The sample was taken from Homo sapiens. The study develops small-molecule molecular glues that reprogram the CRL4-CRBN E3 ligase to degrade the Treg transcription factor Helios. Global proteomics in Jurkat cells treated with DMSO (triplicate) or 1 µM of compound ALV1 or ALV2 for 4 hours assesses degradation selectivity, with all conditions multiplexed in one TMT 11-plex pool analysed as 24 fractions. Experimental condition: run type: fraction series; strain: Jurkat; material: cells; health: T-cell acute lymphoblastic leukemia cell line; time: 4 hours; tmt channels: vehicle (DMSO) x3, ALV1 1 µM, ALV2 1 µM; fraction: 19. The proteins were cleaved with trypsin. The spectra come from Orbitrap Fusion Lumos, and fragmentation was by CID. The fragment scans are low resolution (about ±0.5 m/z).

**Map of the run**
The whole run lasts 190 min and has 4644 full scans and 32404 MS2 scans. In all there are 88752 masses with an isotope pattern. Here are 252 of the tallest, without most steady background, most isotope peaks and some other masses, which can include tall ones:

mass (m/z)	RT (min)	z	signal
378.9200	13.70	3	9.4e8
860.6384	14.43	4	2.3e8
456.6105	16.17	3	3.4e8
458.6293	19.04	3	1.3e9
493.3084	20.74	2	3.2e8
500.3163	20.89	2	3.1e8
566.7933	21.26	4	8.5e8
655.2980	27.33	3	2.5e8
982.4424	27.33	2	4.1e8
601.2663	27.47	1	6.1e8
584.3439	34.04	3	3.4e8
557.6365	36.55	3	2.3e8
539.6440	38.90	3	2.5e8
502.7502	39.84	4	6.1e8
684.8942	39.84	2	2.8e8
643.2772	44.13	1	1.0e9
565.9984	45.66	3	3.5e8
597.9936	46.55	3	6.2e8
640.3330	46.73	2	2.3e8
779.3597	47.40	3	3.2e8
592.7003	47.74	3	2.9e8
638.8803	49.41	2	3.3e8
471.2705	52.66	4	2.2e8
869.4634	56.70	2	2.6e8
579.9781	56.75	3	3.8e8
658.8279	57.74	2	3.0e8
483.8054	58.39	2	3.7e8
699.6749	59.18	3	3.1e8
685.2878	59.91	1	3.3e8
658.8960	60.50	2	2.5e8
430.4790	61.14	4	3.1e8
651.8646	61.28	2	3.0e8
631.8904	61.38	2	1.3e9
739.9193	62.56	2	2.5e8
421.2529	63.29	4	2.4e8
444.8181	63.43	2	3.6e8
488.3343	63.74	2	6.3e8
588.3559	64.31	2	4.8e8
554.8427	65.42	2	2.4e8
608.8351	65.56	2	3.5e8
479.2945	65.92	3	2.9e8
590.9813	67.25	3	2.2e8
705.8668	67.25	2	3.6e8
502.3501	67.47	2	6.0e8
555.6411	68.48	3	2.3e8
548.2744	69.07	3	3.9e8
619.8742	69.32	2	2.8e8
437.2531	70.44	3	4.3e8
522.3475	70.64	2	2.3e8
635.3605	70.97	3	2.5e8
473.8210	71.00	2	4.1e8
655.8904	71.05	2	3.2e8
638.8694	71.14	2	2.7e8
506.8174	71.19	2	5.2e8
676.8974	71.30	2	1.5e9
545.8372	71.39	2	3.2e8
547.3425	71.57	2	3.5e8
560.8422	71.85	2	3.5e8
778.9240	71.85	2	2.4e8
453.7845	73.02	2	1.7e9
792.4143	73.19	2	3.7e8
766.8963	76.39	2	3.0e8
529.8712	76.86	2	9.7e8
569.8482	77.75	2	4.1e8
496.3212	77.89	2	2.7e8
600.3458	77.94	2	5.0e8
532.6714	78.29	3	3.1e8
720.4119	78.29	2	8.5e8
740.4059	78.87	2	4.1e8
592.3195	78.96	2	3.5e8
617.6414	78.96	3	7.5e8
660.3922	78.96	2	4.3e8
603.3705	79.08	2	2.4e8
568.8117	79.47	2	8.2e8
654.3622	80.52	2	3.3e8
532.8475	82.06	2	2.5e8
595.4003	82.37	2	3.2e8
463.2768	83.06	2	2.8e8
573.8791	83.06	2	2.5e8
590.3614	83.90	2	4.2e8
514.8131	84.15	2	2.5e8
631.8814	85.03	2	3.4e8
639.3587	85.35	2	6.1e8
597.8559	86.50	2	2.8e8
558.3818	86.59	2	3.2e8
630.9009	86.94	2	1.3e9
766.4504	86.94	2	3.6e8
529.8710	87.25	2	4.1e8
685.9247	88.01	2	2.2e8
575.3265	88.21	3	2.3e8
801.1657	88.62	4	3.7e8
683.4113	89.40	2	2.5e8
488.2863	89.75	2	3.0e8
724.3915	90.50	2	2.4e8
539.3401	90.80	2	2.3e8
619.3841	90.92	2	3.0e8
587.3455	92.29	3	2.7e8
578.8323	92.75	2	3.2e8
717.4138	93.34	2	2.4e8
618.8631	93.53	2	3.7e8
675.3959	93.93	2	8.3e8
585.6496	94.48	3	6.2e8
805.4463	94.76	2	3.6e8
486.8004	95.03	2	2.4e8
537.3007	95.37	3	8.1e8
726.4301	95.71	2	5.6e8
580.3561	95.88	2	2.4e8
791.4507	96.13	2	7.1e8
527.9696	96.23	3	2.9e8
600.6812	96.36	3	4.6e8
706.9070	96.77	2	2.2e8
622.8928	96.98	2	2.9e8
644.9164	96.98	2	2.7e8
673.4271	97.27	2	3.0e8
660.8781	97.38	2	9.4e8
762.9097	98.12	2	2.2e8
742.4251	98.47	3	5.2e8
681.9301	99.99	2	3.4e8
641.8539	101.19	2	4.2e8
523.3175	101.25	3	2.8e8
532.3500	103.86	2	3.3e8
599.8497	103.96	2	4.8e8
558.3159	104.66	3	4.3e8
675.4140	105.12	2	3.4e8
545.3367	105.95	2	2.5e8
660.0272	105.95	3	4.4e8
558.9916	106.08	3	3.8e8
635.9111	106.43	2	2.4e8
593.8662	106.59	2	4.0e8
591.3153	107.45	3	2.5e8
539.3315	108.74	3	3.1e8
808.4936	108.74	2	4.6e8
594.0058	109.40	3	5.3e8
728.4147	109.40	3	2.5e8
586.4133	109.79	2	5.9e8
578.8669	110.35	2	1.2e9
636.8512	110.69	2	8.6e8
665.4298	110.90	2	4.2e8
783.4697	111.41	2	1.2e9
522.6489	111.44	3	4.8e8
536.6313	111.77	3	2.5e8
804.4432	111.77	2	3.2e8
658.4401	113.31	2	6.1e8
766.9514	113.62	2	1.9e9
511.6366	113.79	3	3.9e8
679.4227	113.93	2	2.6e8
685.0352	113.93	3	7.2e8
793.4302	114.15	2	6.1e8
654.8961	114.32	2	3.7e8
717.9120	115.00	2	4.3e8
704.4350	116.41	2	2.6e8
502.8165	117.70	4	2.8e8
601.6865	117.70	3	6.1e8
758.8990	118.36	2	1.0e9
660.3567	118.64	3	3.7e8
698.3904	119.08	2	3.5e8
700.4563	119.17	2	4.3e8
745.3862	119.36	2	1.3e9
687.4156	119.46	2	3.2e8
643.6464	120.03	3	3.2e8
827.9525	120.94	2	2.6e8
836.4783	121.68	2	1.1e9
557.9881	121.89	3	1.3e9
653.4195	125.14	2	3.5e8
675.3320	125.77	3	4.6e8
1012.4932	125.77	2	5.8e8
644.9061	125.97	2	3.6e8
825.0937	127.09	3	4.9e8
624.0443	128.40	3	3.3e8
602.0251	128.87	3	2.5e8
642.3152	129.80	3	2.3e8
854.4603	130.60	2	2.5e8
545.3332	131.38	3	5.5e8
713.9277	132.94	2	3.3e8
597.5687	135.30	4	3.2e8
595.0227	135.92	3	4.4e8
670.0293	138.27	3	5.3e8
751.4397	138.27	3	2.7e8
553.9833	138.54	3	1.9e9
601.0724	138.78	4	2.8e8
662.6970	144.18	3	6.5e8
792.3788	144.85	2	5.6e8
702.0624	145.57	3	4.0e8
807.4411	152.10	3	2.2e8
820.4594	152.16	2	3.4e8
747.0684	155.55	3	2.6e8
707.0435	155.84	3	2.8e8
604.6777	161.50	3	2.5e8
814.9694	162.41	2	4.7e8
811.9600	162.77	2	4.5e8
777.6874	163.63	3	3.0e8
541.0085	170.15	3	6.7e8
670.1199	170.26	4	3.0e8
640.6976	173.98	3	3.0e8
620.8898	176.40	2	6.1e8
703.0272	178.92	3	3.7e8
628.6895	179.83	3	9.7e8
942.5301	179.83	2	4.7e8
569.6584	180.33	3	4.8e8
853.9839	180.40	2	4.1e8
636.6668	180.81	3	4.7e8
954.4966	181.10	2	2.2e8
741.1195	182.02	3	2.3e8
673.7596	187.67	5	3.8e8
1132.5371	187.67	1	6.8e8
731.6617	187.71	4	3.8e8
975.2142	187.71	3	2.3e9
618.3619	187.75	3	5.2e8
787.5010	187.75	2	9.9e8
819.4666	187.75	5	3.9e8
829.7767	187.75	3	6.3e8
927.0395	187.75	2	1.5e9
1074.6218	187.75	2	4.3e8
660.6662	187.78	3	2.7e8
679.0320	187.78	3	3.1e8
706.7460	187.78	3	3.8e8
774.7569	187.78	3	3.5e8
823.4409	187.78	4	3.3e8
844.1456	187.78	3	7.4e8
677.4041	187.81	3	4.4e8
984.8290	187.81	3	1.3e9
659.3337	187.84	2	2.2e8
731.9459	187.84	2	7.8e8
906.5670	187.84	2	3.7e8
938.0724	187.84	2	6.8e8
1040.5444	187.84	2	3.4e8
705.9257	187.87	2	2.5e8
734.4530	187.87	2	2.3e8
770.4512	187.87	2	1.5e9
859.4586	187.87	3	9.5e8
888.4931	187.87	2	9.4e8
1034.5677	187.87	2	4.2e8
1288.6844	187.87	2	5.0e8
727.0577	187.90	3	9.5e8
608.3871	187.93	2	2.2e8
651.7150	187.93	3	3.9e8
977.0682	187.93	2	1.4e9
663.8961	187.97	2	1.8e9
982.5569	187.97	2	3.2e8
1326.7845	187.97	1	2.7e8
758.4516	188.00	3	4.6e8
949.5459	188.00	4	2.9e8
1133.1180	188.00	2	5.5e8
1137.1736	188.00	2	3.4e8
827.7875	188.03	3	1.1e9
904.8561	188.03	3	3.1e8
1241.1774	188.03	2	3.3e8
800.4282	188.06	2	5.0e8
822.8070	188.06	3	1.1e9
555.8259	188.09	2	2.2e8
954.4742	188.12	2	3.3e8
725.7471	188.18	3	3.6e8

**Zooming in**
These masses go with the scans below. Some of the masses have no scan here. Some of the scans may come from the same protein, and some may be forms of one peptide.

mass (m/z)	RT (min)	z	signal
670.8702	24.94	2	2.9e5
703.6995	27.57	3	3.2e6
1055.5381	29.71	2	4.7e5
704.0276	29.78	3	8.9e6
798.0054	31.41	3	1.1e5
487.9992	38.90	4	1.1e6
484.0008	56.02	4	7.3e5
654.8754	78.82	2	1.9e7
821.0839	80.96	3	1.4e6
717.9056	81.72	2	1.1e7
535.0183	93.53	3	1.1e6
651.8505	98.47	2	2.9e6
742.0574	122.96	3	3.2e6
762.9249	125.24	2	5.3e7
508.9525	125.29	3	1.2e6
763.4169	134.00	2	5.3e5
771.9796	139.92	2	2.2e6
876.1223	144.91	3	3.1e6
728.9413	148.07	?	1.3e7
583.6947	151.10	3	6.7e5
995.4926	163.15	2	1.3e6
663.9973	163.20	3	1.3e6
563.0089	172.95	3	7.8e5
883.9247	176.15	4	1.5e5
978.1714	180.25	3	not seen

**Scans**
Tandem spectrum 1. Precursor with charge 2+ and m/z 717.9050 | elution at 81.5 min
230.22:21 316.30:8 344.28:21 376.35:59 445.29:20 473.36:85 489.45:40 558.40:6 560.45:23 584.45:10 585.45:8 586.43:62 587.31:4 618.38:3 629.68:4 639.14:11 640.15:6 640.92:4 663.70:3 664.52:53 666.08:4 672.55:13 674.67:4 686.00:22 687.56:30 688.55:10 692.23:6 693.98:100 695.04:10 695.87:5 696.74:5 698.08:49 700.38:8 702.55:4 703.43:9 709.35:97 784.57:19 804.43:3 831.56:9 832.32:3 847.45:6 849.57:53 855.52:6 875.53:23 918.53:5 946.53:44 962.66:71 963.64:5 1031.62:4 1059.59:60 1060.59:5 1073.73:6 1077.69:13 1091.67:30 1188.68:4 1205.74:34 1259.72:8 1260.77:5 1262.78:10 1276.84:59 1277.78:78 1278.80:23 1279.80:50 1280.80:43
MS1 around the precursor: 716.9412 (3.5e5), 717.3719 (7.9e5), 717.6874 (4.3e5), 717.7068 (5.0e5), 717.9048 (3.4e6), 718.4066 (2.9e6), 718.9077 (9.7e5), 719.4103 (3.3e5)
Candidate sequences:
1) [+229.1629]-NELEC[+57.0215]ALK[+229.1629] (secure, 99%)
Matched peaks: y1 376.35, y2 489.45, y3 560.45, y5 849.57, y6 962.66, y7 1091.67, b1 344.28, b2 473.36, b3 586.43, b5 875.53, b6 946.53, b7 1059.59, y4-18 702.55, y4-17 703.43, y5-18 831.56, y7-18 1073.73, a1 316.30, a2 445.29, a3 558.40, a5 847.45, a6 918.53, a7 1031.62, prec-18^2+ 709.35, b3 isotope 587.31, y6 isotope 963.64, b7 isotope 1060.59

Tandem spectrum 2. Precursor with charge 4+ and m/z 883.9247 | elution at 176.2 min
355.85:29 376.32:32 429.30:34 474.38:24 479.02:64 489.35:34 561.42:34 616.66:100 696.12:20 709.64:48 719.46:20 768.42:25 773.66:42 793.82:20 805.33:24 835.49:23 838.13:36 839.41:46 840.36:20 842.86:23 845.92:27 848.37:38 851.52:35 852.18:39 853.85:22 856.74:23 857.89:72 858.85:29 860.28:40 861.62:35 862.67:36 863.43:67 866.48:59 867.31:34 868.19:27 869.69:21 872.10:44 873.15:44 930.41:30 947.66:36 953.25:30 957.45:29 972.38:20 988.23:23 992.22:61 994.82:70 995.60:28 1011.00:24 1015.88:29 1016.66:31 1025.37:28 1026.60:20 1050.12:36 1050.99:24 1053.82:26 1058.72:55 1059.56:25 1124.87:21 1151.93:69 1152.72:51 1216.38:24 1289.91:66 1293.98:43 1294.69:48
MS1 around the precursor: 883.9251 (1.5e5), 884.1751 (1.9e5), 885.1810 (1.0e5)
Candidate sequences:
1) [+229.1629]-DIHDFVFQWQEDETNDHEAPMTEIK[+229.1629] (secure, 99%)
Matched peaks: y1 376.32, y2 489.35, y4 719.46, y6 947.66, y6^2+ 474.38, y14^2+ 930.41, y15^2+ 994.82, y16^2+ 1058.72, y17^2+ 1151.93, y17^3+ 768.42, b4^2+ 355.85, b5^2+ 429.30, b6^2+ 479.02, b8^2+ 616.66, b9^2+ 709.64, b10^2+ 773.66, b11^2+ 838.13, b16^2+ 1124.87, b19^2+ 1293.98, b18^3+ or b5-18 839.41

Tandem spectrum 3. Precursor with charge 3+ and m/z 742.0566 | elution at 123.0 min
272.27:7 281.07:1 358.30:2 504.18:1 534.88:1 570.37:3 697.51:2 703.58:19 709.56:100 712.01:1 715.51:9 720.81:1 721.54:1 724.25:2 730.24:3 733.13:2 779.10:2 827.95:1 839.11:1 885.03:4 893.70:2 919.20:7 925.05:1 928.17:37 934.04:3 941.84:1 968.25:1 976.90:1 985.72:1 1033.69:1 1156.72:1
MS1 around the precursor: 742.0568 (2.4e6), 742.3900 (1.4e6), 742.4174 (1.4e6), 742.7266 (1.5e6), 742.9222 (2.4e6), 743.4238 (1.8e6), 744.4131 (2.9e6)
Candidate sequences:
1) [+229.1629]-QPDISC[+57.0215]ILGTGGK[+229.1629]S[+79.9663]PR (uncertain, 50%)
Matched peaks: y2 272.27, y15^2+ 934.04, b1 358.30, b3 570.37, b8 1156.72, y13-98^2+ 779.10, b14-98^2+ 928.17, prec-98^3+ 709.56

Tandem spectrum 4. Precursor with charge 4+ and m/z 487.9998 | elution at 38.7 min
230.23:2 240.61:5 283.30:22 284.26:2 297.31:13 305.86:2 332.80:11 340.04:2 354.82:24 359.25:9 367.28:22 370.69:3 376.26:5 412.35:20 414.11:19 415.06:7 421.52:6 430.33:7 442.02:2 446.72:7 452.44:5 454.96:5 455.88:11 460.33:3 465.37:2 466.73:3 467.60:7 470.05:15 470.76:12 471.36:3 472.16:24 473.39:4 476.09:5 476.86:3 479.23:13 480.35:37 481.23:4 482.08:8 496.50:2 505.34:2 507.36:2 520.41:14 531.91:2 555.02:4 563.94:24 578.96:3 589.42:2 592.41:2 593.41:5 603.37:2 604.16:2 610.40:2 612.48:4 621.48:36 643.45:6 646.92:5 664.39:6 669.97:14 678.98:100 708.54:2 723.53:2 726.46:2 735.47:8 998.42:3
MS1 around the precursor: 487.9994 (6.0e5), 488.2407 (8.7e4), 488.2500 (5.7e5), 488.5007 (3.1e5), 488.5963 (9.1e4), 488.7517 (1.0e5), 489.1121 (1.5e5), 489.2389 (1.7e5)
Candidate sequences:
1) [+229.1629]-HLLDDSVM[+15.9949]EPHAPSR (secure, 99%)
Matched peaks: y3 359.25, y4 430.33, y6 664.39, y6^2+ 332.80, y8^2+ 470.76, y9^2+ 520.41, y10^2+ 563.94, y11^2+ 621.48, y12^2+ 678.98, y13^2+ 735.47, b1 367.28, b2 480.35, b3 593.41, b3^2+ 297.31, b4^2+ 354.82, b6^2+ 455.88, b8^2+ 578.96, b9^2+ 643.45, y12-18^2+ 669.97, a2 452.44, b5^2+ or y4-18 412.35, b2 isotope 481.23

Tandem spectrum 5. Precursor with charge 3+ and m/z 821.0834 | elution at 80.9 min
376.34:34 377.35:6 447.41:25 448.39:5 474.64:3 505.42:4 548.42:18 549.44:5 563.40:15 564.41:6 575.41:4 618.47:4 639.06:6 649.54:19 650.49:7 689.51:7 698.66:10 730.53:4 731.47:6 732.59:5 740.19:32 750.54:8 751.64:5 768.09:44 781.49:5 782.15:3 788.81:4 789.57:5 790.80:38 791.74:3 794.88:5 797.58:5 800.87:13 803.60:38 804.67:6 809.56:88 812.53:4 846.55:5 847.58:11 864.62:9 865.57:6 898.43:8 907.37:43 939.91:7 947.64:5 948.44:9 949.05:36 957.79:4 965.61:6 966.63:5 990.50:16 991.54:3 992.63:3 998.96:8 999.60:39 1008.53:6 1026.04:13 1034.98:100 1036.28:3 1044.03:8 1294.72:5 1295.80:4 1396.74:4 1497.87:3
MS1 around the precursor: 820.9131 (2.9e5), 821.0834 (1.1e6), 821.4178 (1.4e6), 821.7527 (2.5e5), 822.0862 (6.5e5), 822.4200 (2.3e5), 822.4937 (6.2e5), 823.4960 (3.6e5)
Candidate sequences:
1) [+229.1629]-FSVPDSESSETTTNTTTAK[+229.1629] (secure, 99%)
Matched peaks: y1 376.34, y2 447.41, y3 548.42, y4 649.54, y5 750.54, y6 864.62, y7 965.61, y13^2+ 800.87, y17^2+ 999.60, b3 563.40, b10 1294.72, b11^2+ 698.66, b15^2+ 907.37, y6-18 846.55, y7-18 947.64, y17-18^2+ 990.50, b11-18^2+ 689.51, b12-18^2+ 740.19, b16-18^2+ 948.44, y6-17 or b14-18^2+ 847.58, y2 isotope 448.39, y3 isotope 549.44, b3 isotope 564.41, y4 isotope 650.49, y6 isotope 865.57, b10 isotope 1295.80

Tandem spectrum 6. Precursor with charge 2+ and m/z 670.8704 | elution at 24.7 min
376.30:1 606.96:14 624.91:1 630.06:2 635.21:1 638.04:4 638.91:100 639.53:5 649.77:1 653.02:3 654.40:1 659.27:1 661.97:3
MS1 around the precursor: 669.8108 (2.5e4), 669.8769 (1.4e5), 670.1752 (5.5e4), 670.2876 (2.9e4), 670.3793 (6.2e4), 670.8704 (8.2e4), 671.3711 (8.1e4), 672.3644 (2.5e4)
Candidate sequences:
1) [+229.1629]-M[+15.9949]IEM[+15.9949]QAK[+229.1629] (uncertain, 60%)
Matched peaks: prec-18^2+ 661.97

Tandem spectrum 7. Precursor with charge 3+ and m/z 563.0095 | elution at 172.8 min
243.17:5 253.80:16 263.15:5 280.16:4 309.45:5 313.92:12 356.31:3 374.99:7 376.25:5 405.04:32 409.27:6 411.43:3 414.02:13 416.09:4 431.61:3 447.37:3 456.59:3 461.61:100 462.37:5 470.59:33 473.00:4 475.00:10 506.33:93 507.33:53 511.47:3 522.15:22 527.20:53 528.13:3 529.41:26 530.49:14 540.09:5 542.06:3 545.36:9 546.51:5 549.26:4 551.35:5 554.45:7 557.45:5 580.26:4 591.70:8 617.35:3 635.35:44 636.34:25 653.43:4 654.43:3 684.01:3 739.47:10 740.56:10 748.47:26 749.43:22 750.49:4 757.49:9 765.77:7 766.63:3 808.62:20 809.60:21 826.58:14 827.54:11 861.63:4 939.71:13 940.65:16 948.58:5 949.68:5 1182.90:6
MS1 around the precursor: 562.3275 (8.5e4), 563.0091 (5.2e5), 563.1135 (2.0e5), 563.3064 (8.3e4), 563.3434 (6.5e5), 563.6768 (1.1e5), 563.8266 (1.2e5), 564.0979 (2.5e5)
Candidate sequences:
1) [+229.1629]-VSIPLSILEPPHR (secure, 99%)
Matched peaks: y3 409.27, y4 506.33, y4^2+ 253.80, y5 635.35, y6 748.47, y6^2+ 374.99, y7 861.63, y8 948.58, y8^2+ 475.00, b3 529.41, b4^2+ 313.92, b5 739.47, b6 826.58, b6^2+ 414.02, b7 939.71, b7^2+ 470.59, b8^2+ 527.20, b9^2+ 591.70, y5-18 617.35, b3-18 511.47, b6-18 808.62, b6-18^2+ 405.04, b7-18^2+ 461.61

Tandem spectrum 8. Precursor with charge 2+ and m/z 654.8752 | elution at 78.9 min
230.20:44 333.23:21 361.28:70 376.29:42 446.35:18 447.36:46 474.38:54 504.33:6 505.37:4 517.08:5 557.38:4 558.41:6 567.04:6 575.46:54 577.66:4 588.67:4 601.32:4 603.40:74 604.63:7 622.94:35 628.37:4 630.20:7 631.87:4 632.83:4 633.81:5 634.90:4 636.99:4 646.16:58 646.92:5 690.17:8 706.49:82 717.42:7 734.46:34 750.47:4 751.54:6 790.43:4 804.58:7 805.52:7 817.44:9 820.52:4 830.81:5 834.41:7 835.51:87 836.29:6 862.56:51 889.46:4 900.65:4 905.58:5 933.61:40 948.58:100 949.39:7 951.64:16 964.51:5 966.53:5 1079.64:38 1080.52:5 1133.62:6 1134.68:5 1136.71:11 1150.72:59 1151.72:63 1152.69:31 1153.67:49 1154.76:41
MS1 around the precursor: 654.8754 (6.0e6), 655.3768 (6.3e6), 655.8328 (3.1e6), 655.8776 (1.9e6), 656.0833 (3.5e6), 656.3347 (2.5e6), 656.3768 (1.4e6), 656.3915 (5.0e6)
Candidate sequences:
1) [+229.1629]-MIEMQAK[+229.1629] (secure, 99%)
Matched peaks: y1 376.29, y2 447.36, y4 706.49, y5 835.51, y6 948.58, b1 361.28, b2 474.38, b3 603.40, b4 734.46, b5 862.56, b6 933.61, y3-18 557.38, y3-17 558.41, y5-18 817.44, a1 333.23, a2 446.35, a6 905.58, y3 or a3 575.46, prec-18^2+ 646.16, y6 isotope 949.39

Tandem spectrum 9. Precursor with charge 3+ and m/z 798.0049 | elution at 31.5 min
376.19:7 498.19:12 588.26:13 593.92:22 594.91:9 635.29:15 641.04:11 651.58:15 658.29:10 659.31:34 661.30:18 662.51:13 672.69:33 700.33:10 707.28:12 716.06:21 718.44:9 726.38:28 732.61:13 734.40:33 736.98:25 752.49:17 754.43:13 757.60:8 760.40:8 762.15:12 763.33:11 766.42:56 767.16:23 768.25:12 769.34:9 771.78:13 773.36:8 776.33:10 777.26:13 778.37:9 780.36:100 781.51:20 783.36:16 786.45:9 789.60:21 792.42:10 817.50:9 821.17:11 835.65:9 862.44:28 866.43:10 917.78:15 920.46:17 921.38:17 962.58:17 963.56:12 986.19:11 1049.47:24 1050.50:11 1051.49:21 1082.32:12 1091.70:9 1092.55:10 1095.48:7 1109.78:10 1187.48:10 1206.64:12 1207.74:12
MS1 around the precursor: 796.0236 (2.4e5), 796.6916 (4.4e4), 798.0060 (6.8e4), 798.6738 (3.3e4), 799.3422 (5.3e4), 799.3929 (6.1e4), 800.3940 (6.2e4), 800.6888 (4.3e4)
Candidate sequences:
1) [+229.1629]-ESSGSGVEEDHEC[+57.0215]VYC[+57.0215]YR (secure, 99%)
Matched peaks: y3 498.19, y4 661.30, y5 760.40, y6 920.46, y7 1049.47, y8^2+ 593.92, y9^2+ 651.58, y10^2+ 716.06, y11^2+ 780.36, b6 734.40, b8 962.58, b10 1206.64, b11^2+ 672.69, b12^2+ 736.98, b14^2+ 866.43, b17^2+ 1109.78, b5-18 659.31, b8 isotope 963.56, y7 isotope 1050.50

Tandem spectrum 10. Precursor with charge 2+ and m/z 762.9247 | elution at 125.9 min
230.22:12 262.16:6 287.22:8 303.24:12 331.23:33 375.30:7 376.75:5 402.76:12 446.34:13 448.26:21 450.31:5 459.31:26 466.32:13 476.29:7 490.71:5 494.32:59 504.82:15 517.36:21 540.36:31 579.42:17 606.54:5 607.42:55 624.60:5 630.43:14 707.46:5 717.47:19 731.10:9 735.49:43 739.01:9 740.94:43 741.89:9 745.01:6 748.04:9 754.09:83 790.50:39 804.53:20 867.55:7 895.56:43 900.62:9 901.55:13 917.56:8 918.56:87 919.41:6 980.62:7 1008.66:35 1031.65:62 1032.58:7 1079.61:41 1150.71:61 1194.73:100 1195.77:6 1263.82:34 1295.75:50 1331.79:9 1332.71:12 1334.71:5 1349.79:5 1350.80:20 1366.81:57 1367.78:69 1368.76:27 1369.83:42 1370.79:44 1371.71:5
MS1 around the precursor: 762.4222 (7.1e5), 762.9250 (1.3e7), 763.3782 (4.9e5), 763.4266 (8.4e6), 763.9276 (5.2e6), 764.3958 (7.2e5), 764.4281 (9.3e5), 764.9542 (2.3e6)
Candidate sequences:
1) [+229.1629]-TYIQC[+57.0215]IAAISR (secure, 99%)
Matched peaks: y2 262.16, y3 375.30, y4 446.34, y5 517.36, y6 630.43, y7 790.50, y8 918.56, y9 1031.65, y10 1194.73, b1 331.23, b2 494.32, b3 607.42, b4 735.49, b5 895.56, b6 1008.66, b7 1079.61, b8 1150.71, b9 1263.82, b10 1350.80, y8-18 900.62, y8-17 901.55, b2-18 476.29, b4-18 717.47, b10-18 1332.71, a1 303.24, a2 466.32, a3 579.42, a4 707.46, a5 867.55, a6 980.62, prec-18^2+ 754.09, y8 isotope 919.41, y9 isotope 1032.58, y10 isotope 1195.77

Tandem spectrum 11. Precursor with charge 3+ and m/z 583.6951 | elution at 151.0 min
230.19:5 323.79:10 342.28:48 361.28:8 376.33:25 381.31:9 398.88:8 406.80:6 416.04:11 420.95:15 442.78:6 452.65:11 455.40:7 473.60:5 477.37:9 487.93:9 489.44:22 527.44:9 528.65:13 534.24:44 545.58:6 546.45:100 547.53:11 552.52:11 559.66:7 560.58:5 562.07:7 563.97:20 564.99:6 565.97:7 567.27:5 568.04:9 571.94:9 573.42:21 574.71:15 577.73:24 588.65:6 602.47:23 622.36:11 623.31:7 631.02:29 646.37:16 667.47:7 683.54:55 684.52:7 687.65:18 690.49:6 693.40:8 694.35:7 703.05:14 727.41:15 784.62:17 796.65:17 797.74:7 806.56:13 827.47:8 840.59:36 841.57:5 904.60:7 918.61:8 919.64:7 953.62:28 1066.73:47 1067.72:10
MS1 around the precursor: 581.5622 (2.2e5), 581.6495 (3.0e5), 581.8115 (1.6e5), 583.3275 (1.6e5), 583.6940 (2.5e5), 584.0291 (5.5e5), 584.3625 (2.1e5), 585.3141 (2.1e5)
Candidate sequences:
1) [+229.1629]-DVEPGILLHGLK[+229.1629] (secure, 99%)
Matched peaks: y1 376.33, y2 489.44, y3 546.45, y4 683.54, y5 796.65, y5^2+ 398.88, y6^2+ 455.40, y11^2+ 703.05, b3 573.42, b5 727.41, b6 840.59, b6^2+ 420.95, b7 953.62, b7^2+ 477.37, b8 1066.73, b8^2+ 534.24, b9^2+ 602.47, b10^2+ 631.02, b11^2+ 687.65, prec-18^3+ 577.73, y3 isotope 547.53, y4 isotope 684.52, y5 isotope 797.74, b6 isotope 841.57, b8 isotope 1067.72

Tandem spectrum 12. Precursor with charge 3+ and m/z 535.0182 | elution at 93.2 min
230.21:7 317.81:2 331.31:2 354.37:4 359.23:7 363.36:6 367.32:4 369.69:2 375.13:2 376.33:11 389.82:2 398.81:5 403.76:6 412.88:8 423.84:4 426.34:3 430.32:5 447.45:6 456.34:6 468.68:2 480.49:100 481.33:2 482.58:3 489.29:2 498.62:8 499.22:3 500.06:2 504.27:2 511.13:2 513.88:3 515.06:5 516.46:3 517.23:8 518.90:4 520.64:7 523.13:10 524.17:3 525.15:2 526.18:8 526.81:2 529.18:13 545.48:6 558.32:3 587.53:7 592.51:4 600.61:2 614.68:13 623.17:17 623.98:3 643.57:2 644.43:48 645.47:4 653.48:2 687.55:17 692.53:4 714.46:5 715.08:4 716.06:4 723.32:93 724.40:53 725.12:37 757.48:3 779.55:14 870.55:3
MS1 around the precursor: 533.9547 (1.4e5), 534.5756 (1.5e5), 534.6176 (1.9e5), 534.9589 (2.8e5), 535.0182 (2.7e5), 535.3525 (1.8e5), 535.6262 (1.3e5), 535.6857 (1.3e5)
Candidate sequences:
1) [+229.1629]-EAVEVLK[+229.1629]K[+229.1629] (probable, 90%)
Matched peaks: y1 376.33, y7^2+ 623.17, b2 430.32, b5 757.48, b6 870.55, b7^2+ 614.68

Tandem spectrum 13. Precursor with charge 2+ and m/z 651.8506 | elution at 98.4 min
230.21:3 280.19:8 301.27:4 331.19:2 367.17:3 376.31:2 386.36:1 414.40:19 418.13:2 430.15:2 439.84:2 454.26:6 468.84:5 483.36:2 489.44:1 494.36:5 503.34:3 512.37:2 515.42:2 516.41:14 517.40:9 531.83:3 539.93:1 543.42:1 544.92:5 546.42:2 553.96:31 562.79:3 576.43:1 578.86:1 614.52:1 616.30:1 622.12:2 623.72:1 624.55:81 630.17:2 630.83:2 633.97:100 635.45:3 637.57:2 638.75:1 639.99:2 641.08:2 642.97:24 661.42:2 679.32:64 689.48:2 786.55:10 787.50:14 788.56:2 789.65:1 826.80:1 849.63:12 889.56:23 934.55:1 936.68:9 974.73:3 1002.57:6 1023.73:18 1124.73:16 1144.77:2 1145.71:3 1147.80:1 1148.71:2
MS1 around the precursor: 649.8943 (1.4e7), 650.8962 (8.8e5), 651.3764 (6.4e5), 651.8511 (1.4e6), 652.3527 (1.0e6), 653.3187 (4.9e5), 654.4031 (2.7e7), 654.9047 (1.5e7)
Candidate sequences:
1) [+229.1629]-ALPLPQSSTC[+57.0215] (secure, 99%)
Matched peaks: y2 280.19, y3 367.17, y4 454.26, y6 679.32, y8 889.56, y9 1002.57, b1 301.27, b2 414.40, b4 624.55, b6 849.63, b7 936.68, b8 1023.73, b9 1124.73, y6-18 661.42, b3-17 494.36, prec-18^2+ 642.97

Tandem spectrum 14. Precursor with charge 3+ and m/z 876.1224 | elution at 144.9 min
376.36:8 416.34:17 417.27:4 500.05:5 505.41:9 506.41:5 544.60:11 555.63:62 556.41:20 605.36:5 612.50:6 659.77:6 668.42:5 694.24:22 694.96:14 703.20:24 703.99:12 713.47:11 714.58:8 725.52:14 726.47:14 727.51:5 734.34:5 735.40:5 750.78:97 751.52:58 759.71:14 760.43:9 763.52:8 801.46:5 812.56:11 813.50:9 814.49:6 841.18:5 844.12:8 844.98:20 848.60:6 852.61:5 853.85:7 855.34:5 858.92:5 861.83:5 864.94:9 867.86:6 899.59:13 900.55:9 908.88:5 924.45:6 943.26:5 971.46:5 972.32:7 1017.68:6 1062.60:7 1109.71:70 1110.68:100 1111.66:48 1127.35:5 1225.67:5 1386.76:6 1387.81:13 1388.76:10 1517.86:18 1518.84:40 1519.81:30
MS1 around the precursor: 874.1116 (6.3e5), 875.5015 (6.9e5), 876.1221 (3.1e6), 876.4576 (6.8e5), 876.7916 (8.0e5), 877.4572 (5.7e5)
Candidate sequences:
1) [+229.1629]-SVPSISSEADDSIPLSSGYEK[+229.1629] (secure, 99%)
Matched peaks: y1 376.36, y2 505.41, y3 668.42, y4 725.52, y5 812.56, y6 899.59, y8 1109.71, y8^2+ 555.63, b2 416.34, b9^2+ 544.60, b12^2+ 703.20, b13 1517.86, b13^2+ 759.71, b15^2+ 864.94, b12-18 1386.76, b13-18^2+ 750.78, b2 isotope 417.27

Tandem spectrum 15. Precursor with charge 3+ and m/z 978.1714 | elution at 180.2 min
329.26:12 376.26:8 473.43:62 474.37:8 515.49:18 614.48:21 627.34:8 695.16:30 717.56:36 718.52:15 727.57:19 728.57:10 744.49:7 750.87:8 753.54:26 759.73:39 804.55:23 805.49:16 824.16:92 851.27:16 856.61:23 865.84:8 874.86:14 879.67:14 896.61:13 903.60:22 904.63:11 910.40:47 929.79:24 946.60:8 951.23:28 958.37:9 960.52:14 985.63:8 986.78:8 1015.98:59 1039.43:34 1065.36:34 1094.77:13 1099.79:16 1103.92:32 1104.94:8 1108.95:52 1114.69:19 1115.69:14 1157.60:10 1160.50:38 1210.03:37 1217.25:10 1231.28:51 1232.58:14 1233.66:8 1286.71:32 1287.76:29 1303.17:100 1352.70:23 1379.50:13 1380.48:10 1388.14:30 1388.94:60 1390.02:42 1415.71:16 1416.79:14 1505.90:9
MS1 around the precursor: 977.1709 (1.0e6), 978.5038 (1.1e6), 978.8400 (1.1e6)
Candidate sequences:
1) [+229.1629]-VWVLEEEGDEEREAEVSPFPK[+229.1629] (secure, 99%)
Matched peaks: y1 376.26, y2 473.43, y4 717.56, y5 804.55, y6 903.60, y10 1388.94, y10^2+ 695.16, y11^2+ 759.73, y12^2+ 824.16, y14^2+ 910.40, y16^2+ 1039.43, y18^2+ 1160.50, y19^2+ 1210.03, b1 329.26, b2 515.49, b3 614.48, b4 727.57, b5 856.61, b6 985.63, b7 1114.69, b9 1286.71, b10 1415.71, b12^2+ 851.27, b14^2+ 951.23, b16^2+ 1065.36, b17^2+ 1108.95, y17-18^2+ 1094.77, b17-18^2+ 1099.79, y17^2+ or y8 1103.92, y2 isotope 474.37, y4 isotope 718.52, b4 isotope 728.57, y5 isotope 805.49, y6 isotope 904.63, b7 isotope 1115.69, b9 isotope 1287.76, y10 isotope 1390.02, b10 isotope 1416.79

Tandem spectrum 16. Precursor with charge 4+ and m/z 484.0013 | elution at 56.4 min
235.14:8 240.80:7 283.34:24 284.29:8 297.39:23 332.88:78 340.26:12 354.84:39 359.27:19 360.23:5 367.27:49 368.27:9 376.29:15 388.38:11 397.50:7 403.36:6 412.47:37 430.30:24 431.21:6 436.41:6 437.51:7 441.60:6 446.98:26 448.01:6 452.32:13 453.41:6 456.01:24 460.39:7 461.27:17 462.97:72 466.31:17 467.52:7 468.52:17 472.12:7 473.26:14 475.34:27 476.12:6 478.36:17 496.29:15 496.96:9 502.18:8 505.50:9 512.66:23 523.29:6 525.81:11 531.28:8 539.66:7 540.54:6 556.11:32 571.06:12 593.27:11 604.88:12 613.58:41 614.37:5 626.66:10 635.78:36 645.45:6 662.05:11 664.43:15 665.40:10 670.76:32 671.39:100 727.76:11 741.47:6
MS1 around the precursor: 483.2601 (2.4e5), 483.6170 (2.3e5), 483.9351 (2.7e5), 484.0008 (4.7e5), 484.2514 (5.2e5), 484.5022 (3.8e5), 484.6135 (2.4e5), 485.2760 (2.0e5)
Relative to scan 4, the neutral mass is about 15.99 Da lighter. Shared peaks include scan 4's b3, b3^2+, b4^2+, b6^2+, y3, y4, y6 and y6^2+. Moved by the same mass, divided by the ion's charge: scan 4's b8^2+ to 571.06, b9^2+ to 635.78, y8^2+ to 462.97, y9^2+ to 512.66, y10^2+ to 556.11.
Candidate sequences:
1) [+229.1629]-HLLDDSVMEPHAPSR (secure, 99%)
Matched peaks: y3 359.27, y4 430.30, y6 664.43, y6^2+ 332.88, y7^2+ 397.50, y8^2+ 462.97, y9^2+ 512.66, y10^2+ 556.11, y11^2+ 613.58, y12^2+ 670.76, y13^2+ 727.76, b1 367.27, b2^2+ 240.80, b3 593.27, b3^2+ 297.39, b4^2+ 354.84, b5^2+ 412.47, b6^2+ 456.01, b7^2+ 505.50, b8^2+ 571.06, b9^2+ 635.78, a2 452.32, y3 isotope 360.23, b1 isotope 368.27, y4 isotope 431.21

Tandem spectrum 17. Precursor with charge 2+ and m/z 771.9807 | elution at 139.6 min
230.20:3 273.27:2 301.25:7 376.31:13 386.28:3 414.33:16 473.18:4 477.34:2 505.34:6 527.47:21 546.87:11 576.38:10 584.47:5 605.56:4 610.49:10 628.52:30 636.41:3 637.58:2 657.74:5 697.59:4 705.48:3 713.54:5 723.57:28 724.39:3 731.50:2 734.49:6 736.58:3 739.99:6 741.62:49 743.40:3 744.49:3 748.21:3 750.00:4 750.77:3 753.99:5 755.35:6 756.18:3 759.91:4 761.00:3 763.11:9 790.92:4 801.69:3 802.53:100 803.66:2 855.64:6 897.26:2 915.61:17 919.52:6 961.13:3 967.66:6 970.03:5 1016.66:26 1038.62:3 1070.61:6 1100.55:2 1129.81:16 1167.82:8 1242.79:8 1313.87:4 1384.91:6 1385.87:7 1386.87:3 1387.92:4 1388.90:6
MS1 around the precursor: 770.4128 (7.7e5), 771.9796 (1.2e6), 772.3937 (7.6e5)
Candidate sequences:
1) [+229.1629]-ALLTIPEAEK[+229.1629] (secure, 99%)
Matched peaks: y1 376.31, y2 505.34, y3 576.38, y4 705.48, y5 802.53, y6 915.61, y7 1016.66, y8 1129.81, y9 1242.79, b1 301.25, b2 414.33, b3 527.47, b4 628.52, b5 741.62, b7 967.66, b8 1038.62, b9 1167.82, b4-18 610.49, b5-18 723.57, a1 273.27, a2 386.28, a5 713.54, prec-18^2+ 763.11, b5-18 isotope 724.39, y5 isotope 803.66

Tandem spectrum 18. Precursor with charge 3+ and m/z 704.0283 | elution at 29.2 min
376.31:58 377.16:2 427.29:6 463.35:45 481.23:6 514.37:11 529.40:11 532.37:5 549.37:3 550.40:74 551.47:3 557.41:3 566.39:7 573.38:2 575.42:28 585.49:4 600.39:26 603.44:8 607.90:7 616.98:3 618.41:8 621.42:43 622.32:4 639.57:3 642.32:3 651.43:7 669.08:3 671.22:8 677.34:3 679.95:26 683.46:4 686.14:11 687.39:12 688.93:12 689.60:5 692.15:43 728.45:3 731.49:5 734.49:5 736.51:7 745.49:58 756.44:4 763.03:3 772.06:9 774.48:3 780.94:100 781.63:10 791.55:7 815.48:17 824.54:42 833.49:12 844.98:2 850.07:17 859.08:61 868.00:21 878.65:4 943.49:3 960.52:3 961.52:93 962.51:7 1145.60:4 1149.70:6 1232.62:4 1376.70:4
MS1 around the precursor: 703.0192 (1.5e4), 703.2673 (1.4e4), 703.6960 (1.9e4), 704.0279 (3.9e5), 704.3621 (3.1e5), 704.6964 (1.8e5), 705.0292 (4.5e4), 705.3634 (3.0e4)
Candidate sequences:
1) [+229.1629]-TN[+0.9840]GDSQQPSSSGLASSK[+229.1629] (probable, 95%)
Matched peaks: y1 376.31, y2 463.35, y3 550.40, y4 621.42, y5 734.49, y6 791.55, y7 878.65, y10 1149.70, y10^2+ 575.42, y11^2+ 639.57, b4 618.41, b7 961.52, b9 1145.60, b9^2+ 573.38, b10 1232.62, b10^2+ 616.98, b12 1376.70, b12^2+ 688.93, b13^2+ 745.49, b14^2+ 780.94, b15^2+ 824.54, b16^2+ 868.00, y3-18 532.37, y4-18 603.44, y6-17 774.48, y10-18^2+ 566.39, b4-18 600.39, b5-18 687.39, b7-18 943.49, b10-18^2+ 607.90, b11-18^2+ 651.43, b12-18^2+ 679.95, b13-18^2+ 736.51, b14-18^2+ 772.06, b16-18^2+ 859.08, a5 677.34, b15-18^2+ or b6-18 815.48, y1 isotope 377.16, y3 isotope 551.47, y4 isotope 622.32, b7 isotope 962.51

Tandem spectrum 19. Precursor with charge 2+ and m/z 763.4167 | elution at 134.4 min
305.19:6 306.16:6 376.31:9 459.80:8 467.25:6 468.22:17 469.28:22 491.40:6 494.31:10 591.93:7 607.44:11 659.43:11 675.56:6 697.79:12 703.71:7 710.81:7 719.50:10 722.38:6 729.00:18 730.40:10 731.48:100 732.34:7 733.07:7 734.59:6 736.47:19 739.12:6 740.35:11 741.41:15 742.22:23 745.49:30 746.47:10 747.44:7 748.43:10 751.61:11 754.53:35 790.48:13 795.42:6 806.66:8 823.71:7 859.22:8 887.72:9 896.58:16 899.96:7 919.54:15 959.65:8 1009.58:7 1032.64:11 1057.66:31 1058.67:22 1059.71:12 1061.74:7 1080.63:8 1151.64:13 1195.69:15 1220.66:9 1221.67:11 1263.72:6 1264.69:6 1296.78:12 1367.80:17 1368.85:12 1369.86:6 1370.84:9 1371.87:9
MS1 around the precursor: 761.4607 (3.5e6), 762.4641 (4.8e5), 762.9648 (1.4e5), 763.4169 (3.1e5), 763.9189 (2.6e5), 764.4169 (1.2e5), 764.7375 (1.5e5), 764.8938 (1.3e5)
Against scan 10, this peptide measures about 0.98 Da heavier. The peaks in common include scan 10's b2, b3 and y7.
Candidate sequences:
1) [+229.1629]-TYIQ[+0.9840]C[+57.0215]IAAISR (secure, 99%)
Matched peaks: y7 790.48, y8 919.54, y9 1032.64, y10 1195.69, b2 494.31, b3 607.44, b4 736.47, b5 896.58, b6 1009.58, b7 1080.63, b8 1151.64, b9 1264.69, b4-17 719.50, prec-18^2+ 754.53

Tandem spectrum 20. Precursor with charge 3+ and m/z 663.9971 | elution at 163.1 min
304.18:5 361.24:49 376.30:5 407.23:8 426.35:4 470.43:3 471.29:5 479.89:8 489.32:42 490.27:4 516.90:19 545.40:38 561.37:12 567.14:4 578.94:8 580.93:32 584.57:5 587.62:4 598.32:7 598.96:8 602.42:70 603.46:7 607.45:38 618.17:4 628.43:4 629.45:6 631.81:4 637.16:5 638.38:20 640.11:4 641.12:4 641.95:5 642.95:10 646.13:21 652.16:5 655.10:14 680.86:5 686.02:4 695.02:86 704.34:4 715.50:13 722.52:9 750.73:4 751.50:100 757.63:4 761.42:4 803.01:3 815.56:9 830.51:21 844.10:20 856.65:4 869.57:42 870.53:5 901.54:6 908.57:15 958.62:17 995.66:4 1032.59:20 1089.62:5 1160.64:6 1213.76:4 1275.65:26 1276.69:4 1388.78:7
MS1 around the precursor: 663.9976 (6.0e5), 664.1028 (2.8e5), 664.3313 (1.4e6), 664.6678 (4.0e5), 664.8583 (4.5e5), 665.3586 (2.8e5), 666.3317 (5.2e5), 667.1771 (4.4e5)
Candidate sequences:
1) [+229.1629]-FEDTFYGADIIQGER (secure, 99%)
Matched peaks: y2 304.18, y3 361.24, y4 489.32, y5 602.42, y6 715.50, y7 830.51, y8 901.54, y9 958.62, y9^2+ 479.89, y10^2+ 561.37, b4 722.52, b5 869.57, b6 1032.59, b6^2+ 516.90, b7 1089.62, b7^2+ 545.40, b8 1160.64, b8^2+ 580.93, b9 1275.65, b9^2+ 638.38, b10 1388.78, b10^2+ 695.02, b11^2+ 751.50, b12^2+ 815.56, b13^2+ 844.10, b14^2+ 908.57, b4-18 704.34, b9-18^2+ 629.45, y4 isotope 490.27, b5 isotope 870.53, b9 isotope 1276.69

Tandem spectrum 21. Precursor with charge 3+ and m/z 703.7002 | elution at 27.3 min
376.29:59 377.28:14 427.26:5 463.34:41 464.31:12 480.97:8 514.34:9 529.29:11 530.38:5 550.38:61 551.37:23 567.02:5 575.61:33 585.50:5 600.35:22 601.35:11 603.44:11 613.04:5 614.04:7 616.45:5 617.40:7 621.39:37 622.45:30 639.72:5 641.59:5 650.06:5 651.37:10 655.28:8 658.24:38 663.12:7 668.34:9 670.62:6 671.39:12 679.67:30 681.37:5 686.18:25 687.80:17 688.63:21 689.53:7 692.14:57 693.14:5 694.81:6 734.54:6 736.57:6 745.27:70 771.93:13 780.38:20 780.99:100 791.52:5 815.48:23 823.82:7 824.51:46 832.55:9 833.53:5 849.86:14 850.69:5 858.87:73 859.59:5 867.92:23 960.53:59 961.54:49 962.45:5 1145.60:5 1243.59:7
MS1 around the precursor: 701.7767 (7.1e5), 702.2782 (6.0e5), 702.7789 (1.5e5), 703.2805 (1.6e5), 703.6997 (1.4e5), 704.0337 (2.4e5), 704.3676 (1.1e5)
Compared with scan 18, the neutral mass is about 0.98 Da lighter. Shared peaks include that scan's b13^2+, y1, y2, y3, y4, y5, y6 and y10^2+.
Candidate sequences:
1) [+229.1629]-TNGDSQQPSSSGLASSK[+229.1629] (secure, 99%)
Matched peaks: y1 376.29, y2 463.34, y3 550.38, y4 621.39, y5 734.54, y6 791.52, y10^2+ 575.61, b4 617.40, b6 832.55, b7 960.53, b7^2+ 480.97, b8^2+ 529.29, b10^2+ 616.45, b12^2+ 688.63, b13^2+ 745.27, b14^2+ 780.38, y4-18 603.44, b2-18 427.26, b4-17 600.35, y1 isotope 377.28, y2 isotope 464.31, y3 isotope 551.37, b4-17 isotope 601.35, b6 isotope 833.53

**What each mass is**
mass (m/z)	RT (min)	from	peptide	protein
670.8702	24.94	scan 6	[+229.1629]-M[+15.9949]IEM[+15.9949]QAK[+229.1629] (uncertain)	KIF3A, if the peptide is right
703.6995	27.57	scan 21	[+229.1629]-TNGDSQQPSSSGLASSK[+229.1629]	NUP50
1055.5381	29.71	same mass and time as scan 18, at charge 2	[+229.1629]-TN[+0.9840]GDSQQPSSSGLASSK[+229.1629]	NUP50
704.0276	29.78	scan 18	[+229.1629]-TN[+0.9840]GDSQQPSSSGLASSK[+229.1629]	NUP50
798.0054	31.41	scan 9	[+229.1629]-ESSGSGVEEDHEC[+57.0215]VYC[+57.0215]YR	MIIP
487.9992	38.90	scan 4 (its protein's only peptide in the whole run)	[+229.1629]-HLLDDSVM[+15.9949]EPHAPSR	RALGPS2 (rests on one peptide)
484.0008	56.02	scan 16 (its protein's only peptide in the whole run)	[+229.1629]-HLLDDSVMEPHAPSR	RALGPS2 (rests on one peptide)
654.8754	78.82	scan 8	[+229.1629]-MIEMQAK[+229.1629]	KIF3A
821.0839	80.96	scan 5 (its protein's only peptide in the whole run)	[+229.1629]-FSVPDSESSETTTNTTTAK[+229.1629]	PPP1R12B (rests on one peptide)
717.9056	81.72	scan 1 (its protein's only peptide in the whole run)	[+229.1629]-NELEC[+57.0215]ALK[+229.1629]	CRACR2A (rests on one peptide)
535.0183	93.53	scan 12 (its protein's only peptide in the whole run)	[+229.1629]-EAVEVLK[+229.1629]K[+229.1629]	TTC6 (rests on one peptide)
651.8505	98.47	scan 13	[+229.1629]-ALPLPQSSTC[+57.0215]	IGF1R
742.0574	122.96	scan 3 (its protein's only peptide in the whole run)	[+229.1629]-QPDISC[+57.0215]ILGTGGK[+229.1629]S[+79.9663]PR (uncertain)	NUP107, if the peptide is right (rests on one peptide)
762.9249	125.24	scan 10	[+229.1629]-TYIQC[+57.0215]IAAISR	CAND1
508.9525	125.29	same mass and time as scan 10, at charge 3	[+229.1629]-TYIQC[+57.0215]IAAISR	CAND1
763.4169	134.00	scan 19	[+229.1629]-TYIQ[+0.9840]C[+57.0215]IAAISR	CAND1
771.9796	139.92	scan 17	[+229.1629]-ALLTIPEAEK[+229.1629]	CAND1
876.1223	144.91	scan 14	[+229.1629]-SVPSISSEADDSIPLSSGYEK[+229.1629]	KDM4C
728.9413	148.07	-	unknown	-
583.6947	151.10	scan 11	[+229.1629]-DVEPGILLHGLK[+229.1629]	IGF1R
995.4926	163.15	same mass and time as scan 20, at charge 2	[+229.1629]-FEDTFYGADIIQGER	KDM4C
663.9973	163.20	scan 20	[+229.1629]-FEDTFYGADIIQGER	KDM4C
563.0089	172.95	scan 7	[+229.1629]-VSIPLSILEPPHR	MIIP
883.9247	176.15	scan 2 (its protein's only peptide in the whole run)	[+229.1629]-DIHDFVFQWQEDETNDHEAPMTEIK[+229.1629]	ZNF320 (rests on one peptide)
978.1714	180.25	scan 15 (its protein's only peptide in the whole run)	[+229.1629]-VWVLEEEGDEEREAEVSPFPK[+229.1629]	APOBR (rests on one peptide)

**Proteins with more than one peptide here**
- Scans 7 and 9: 2 peptides of Migration and invasion-inhibitory protein (MIIP, Q5JXC2). These scans cover residues 227-244 and 283-295 of its 388 residues.
- Scans 10, 17 and 19: 2 peptides of Cullin-associated NEDD8-dissociated protein 1 (CAND1, Q86VP6). These scans cover residues 233-243 and 1182-1191 of its 1230 residues.
- Scans 11 and 13: 2 peptides of Insulin-like growth factor 1 receptor (IGF1R, P08069). These scans cover residues 561-572 and 1358-1367 of its 1367 residues.
- Scans 14 and 20: 2 peptides of Lysine-specific demethylase 4C (KDM4C, Q9H3R0). These scans cover residues 476-496 and 1006-1020 of its 1056 residues.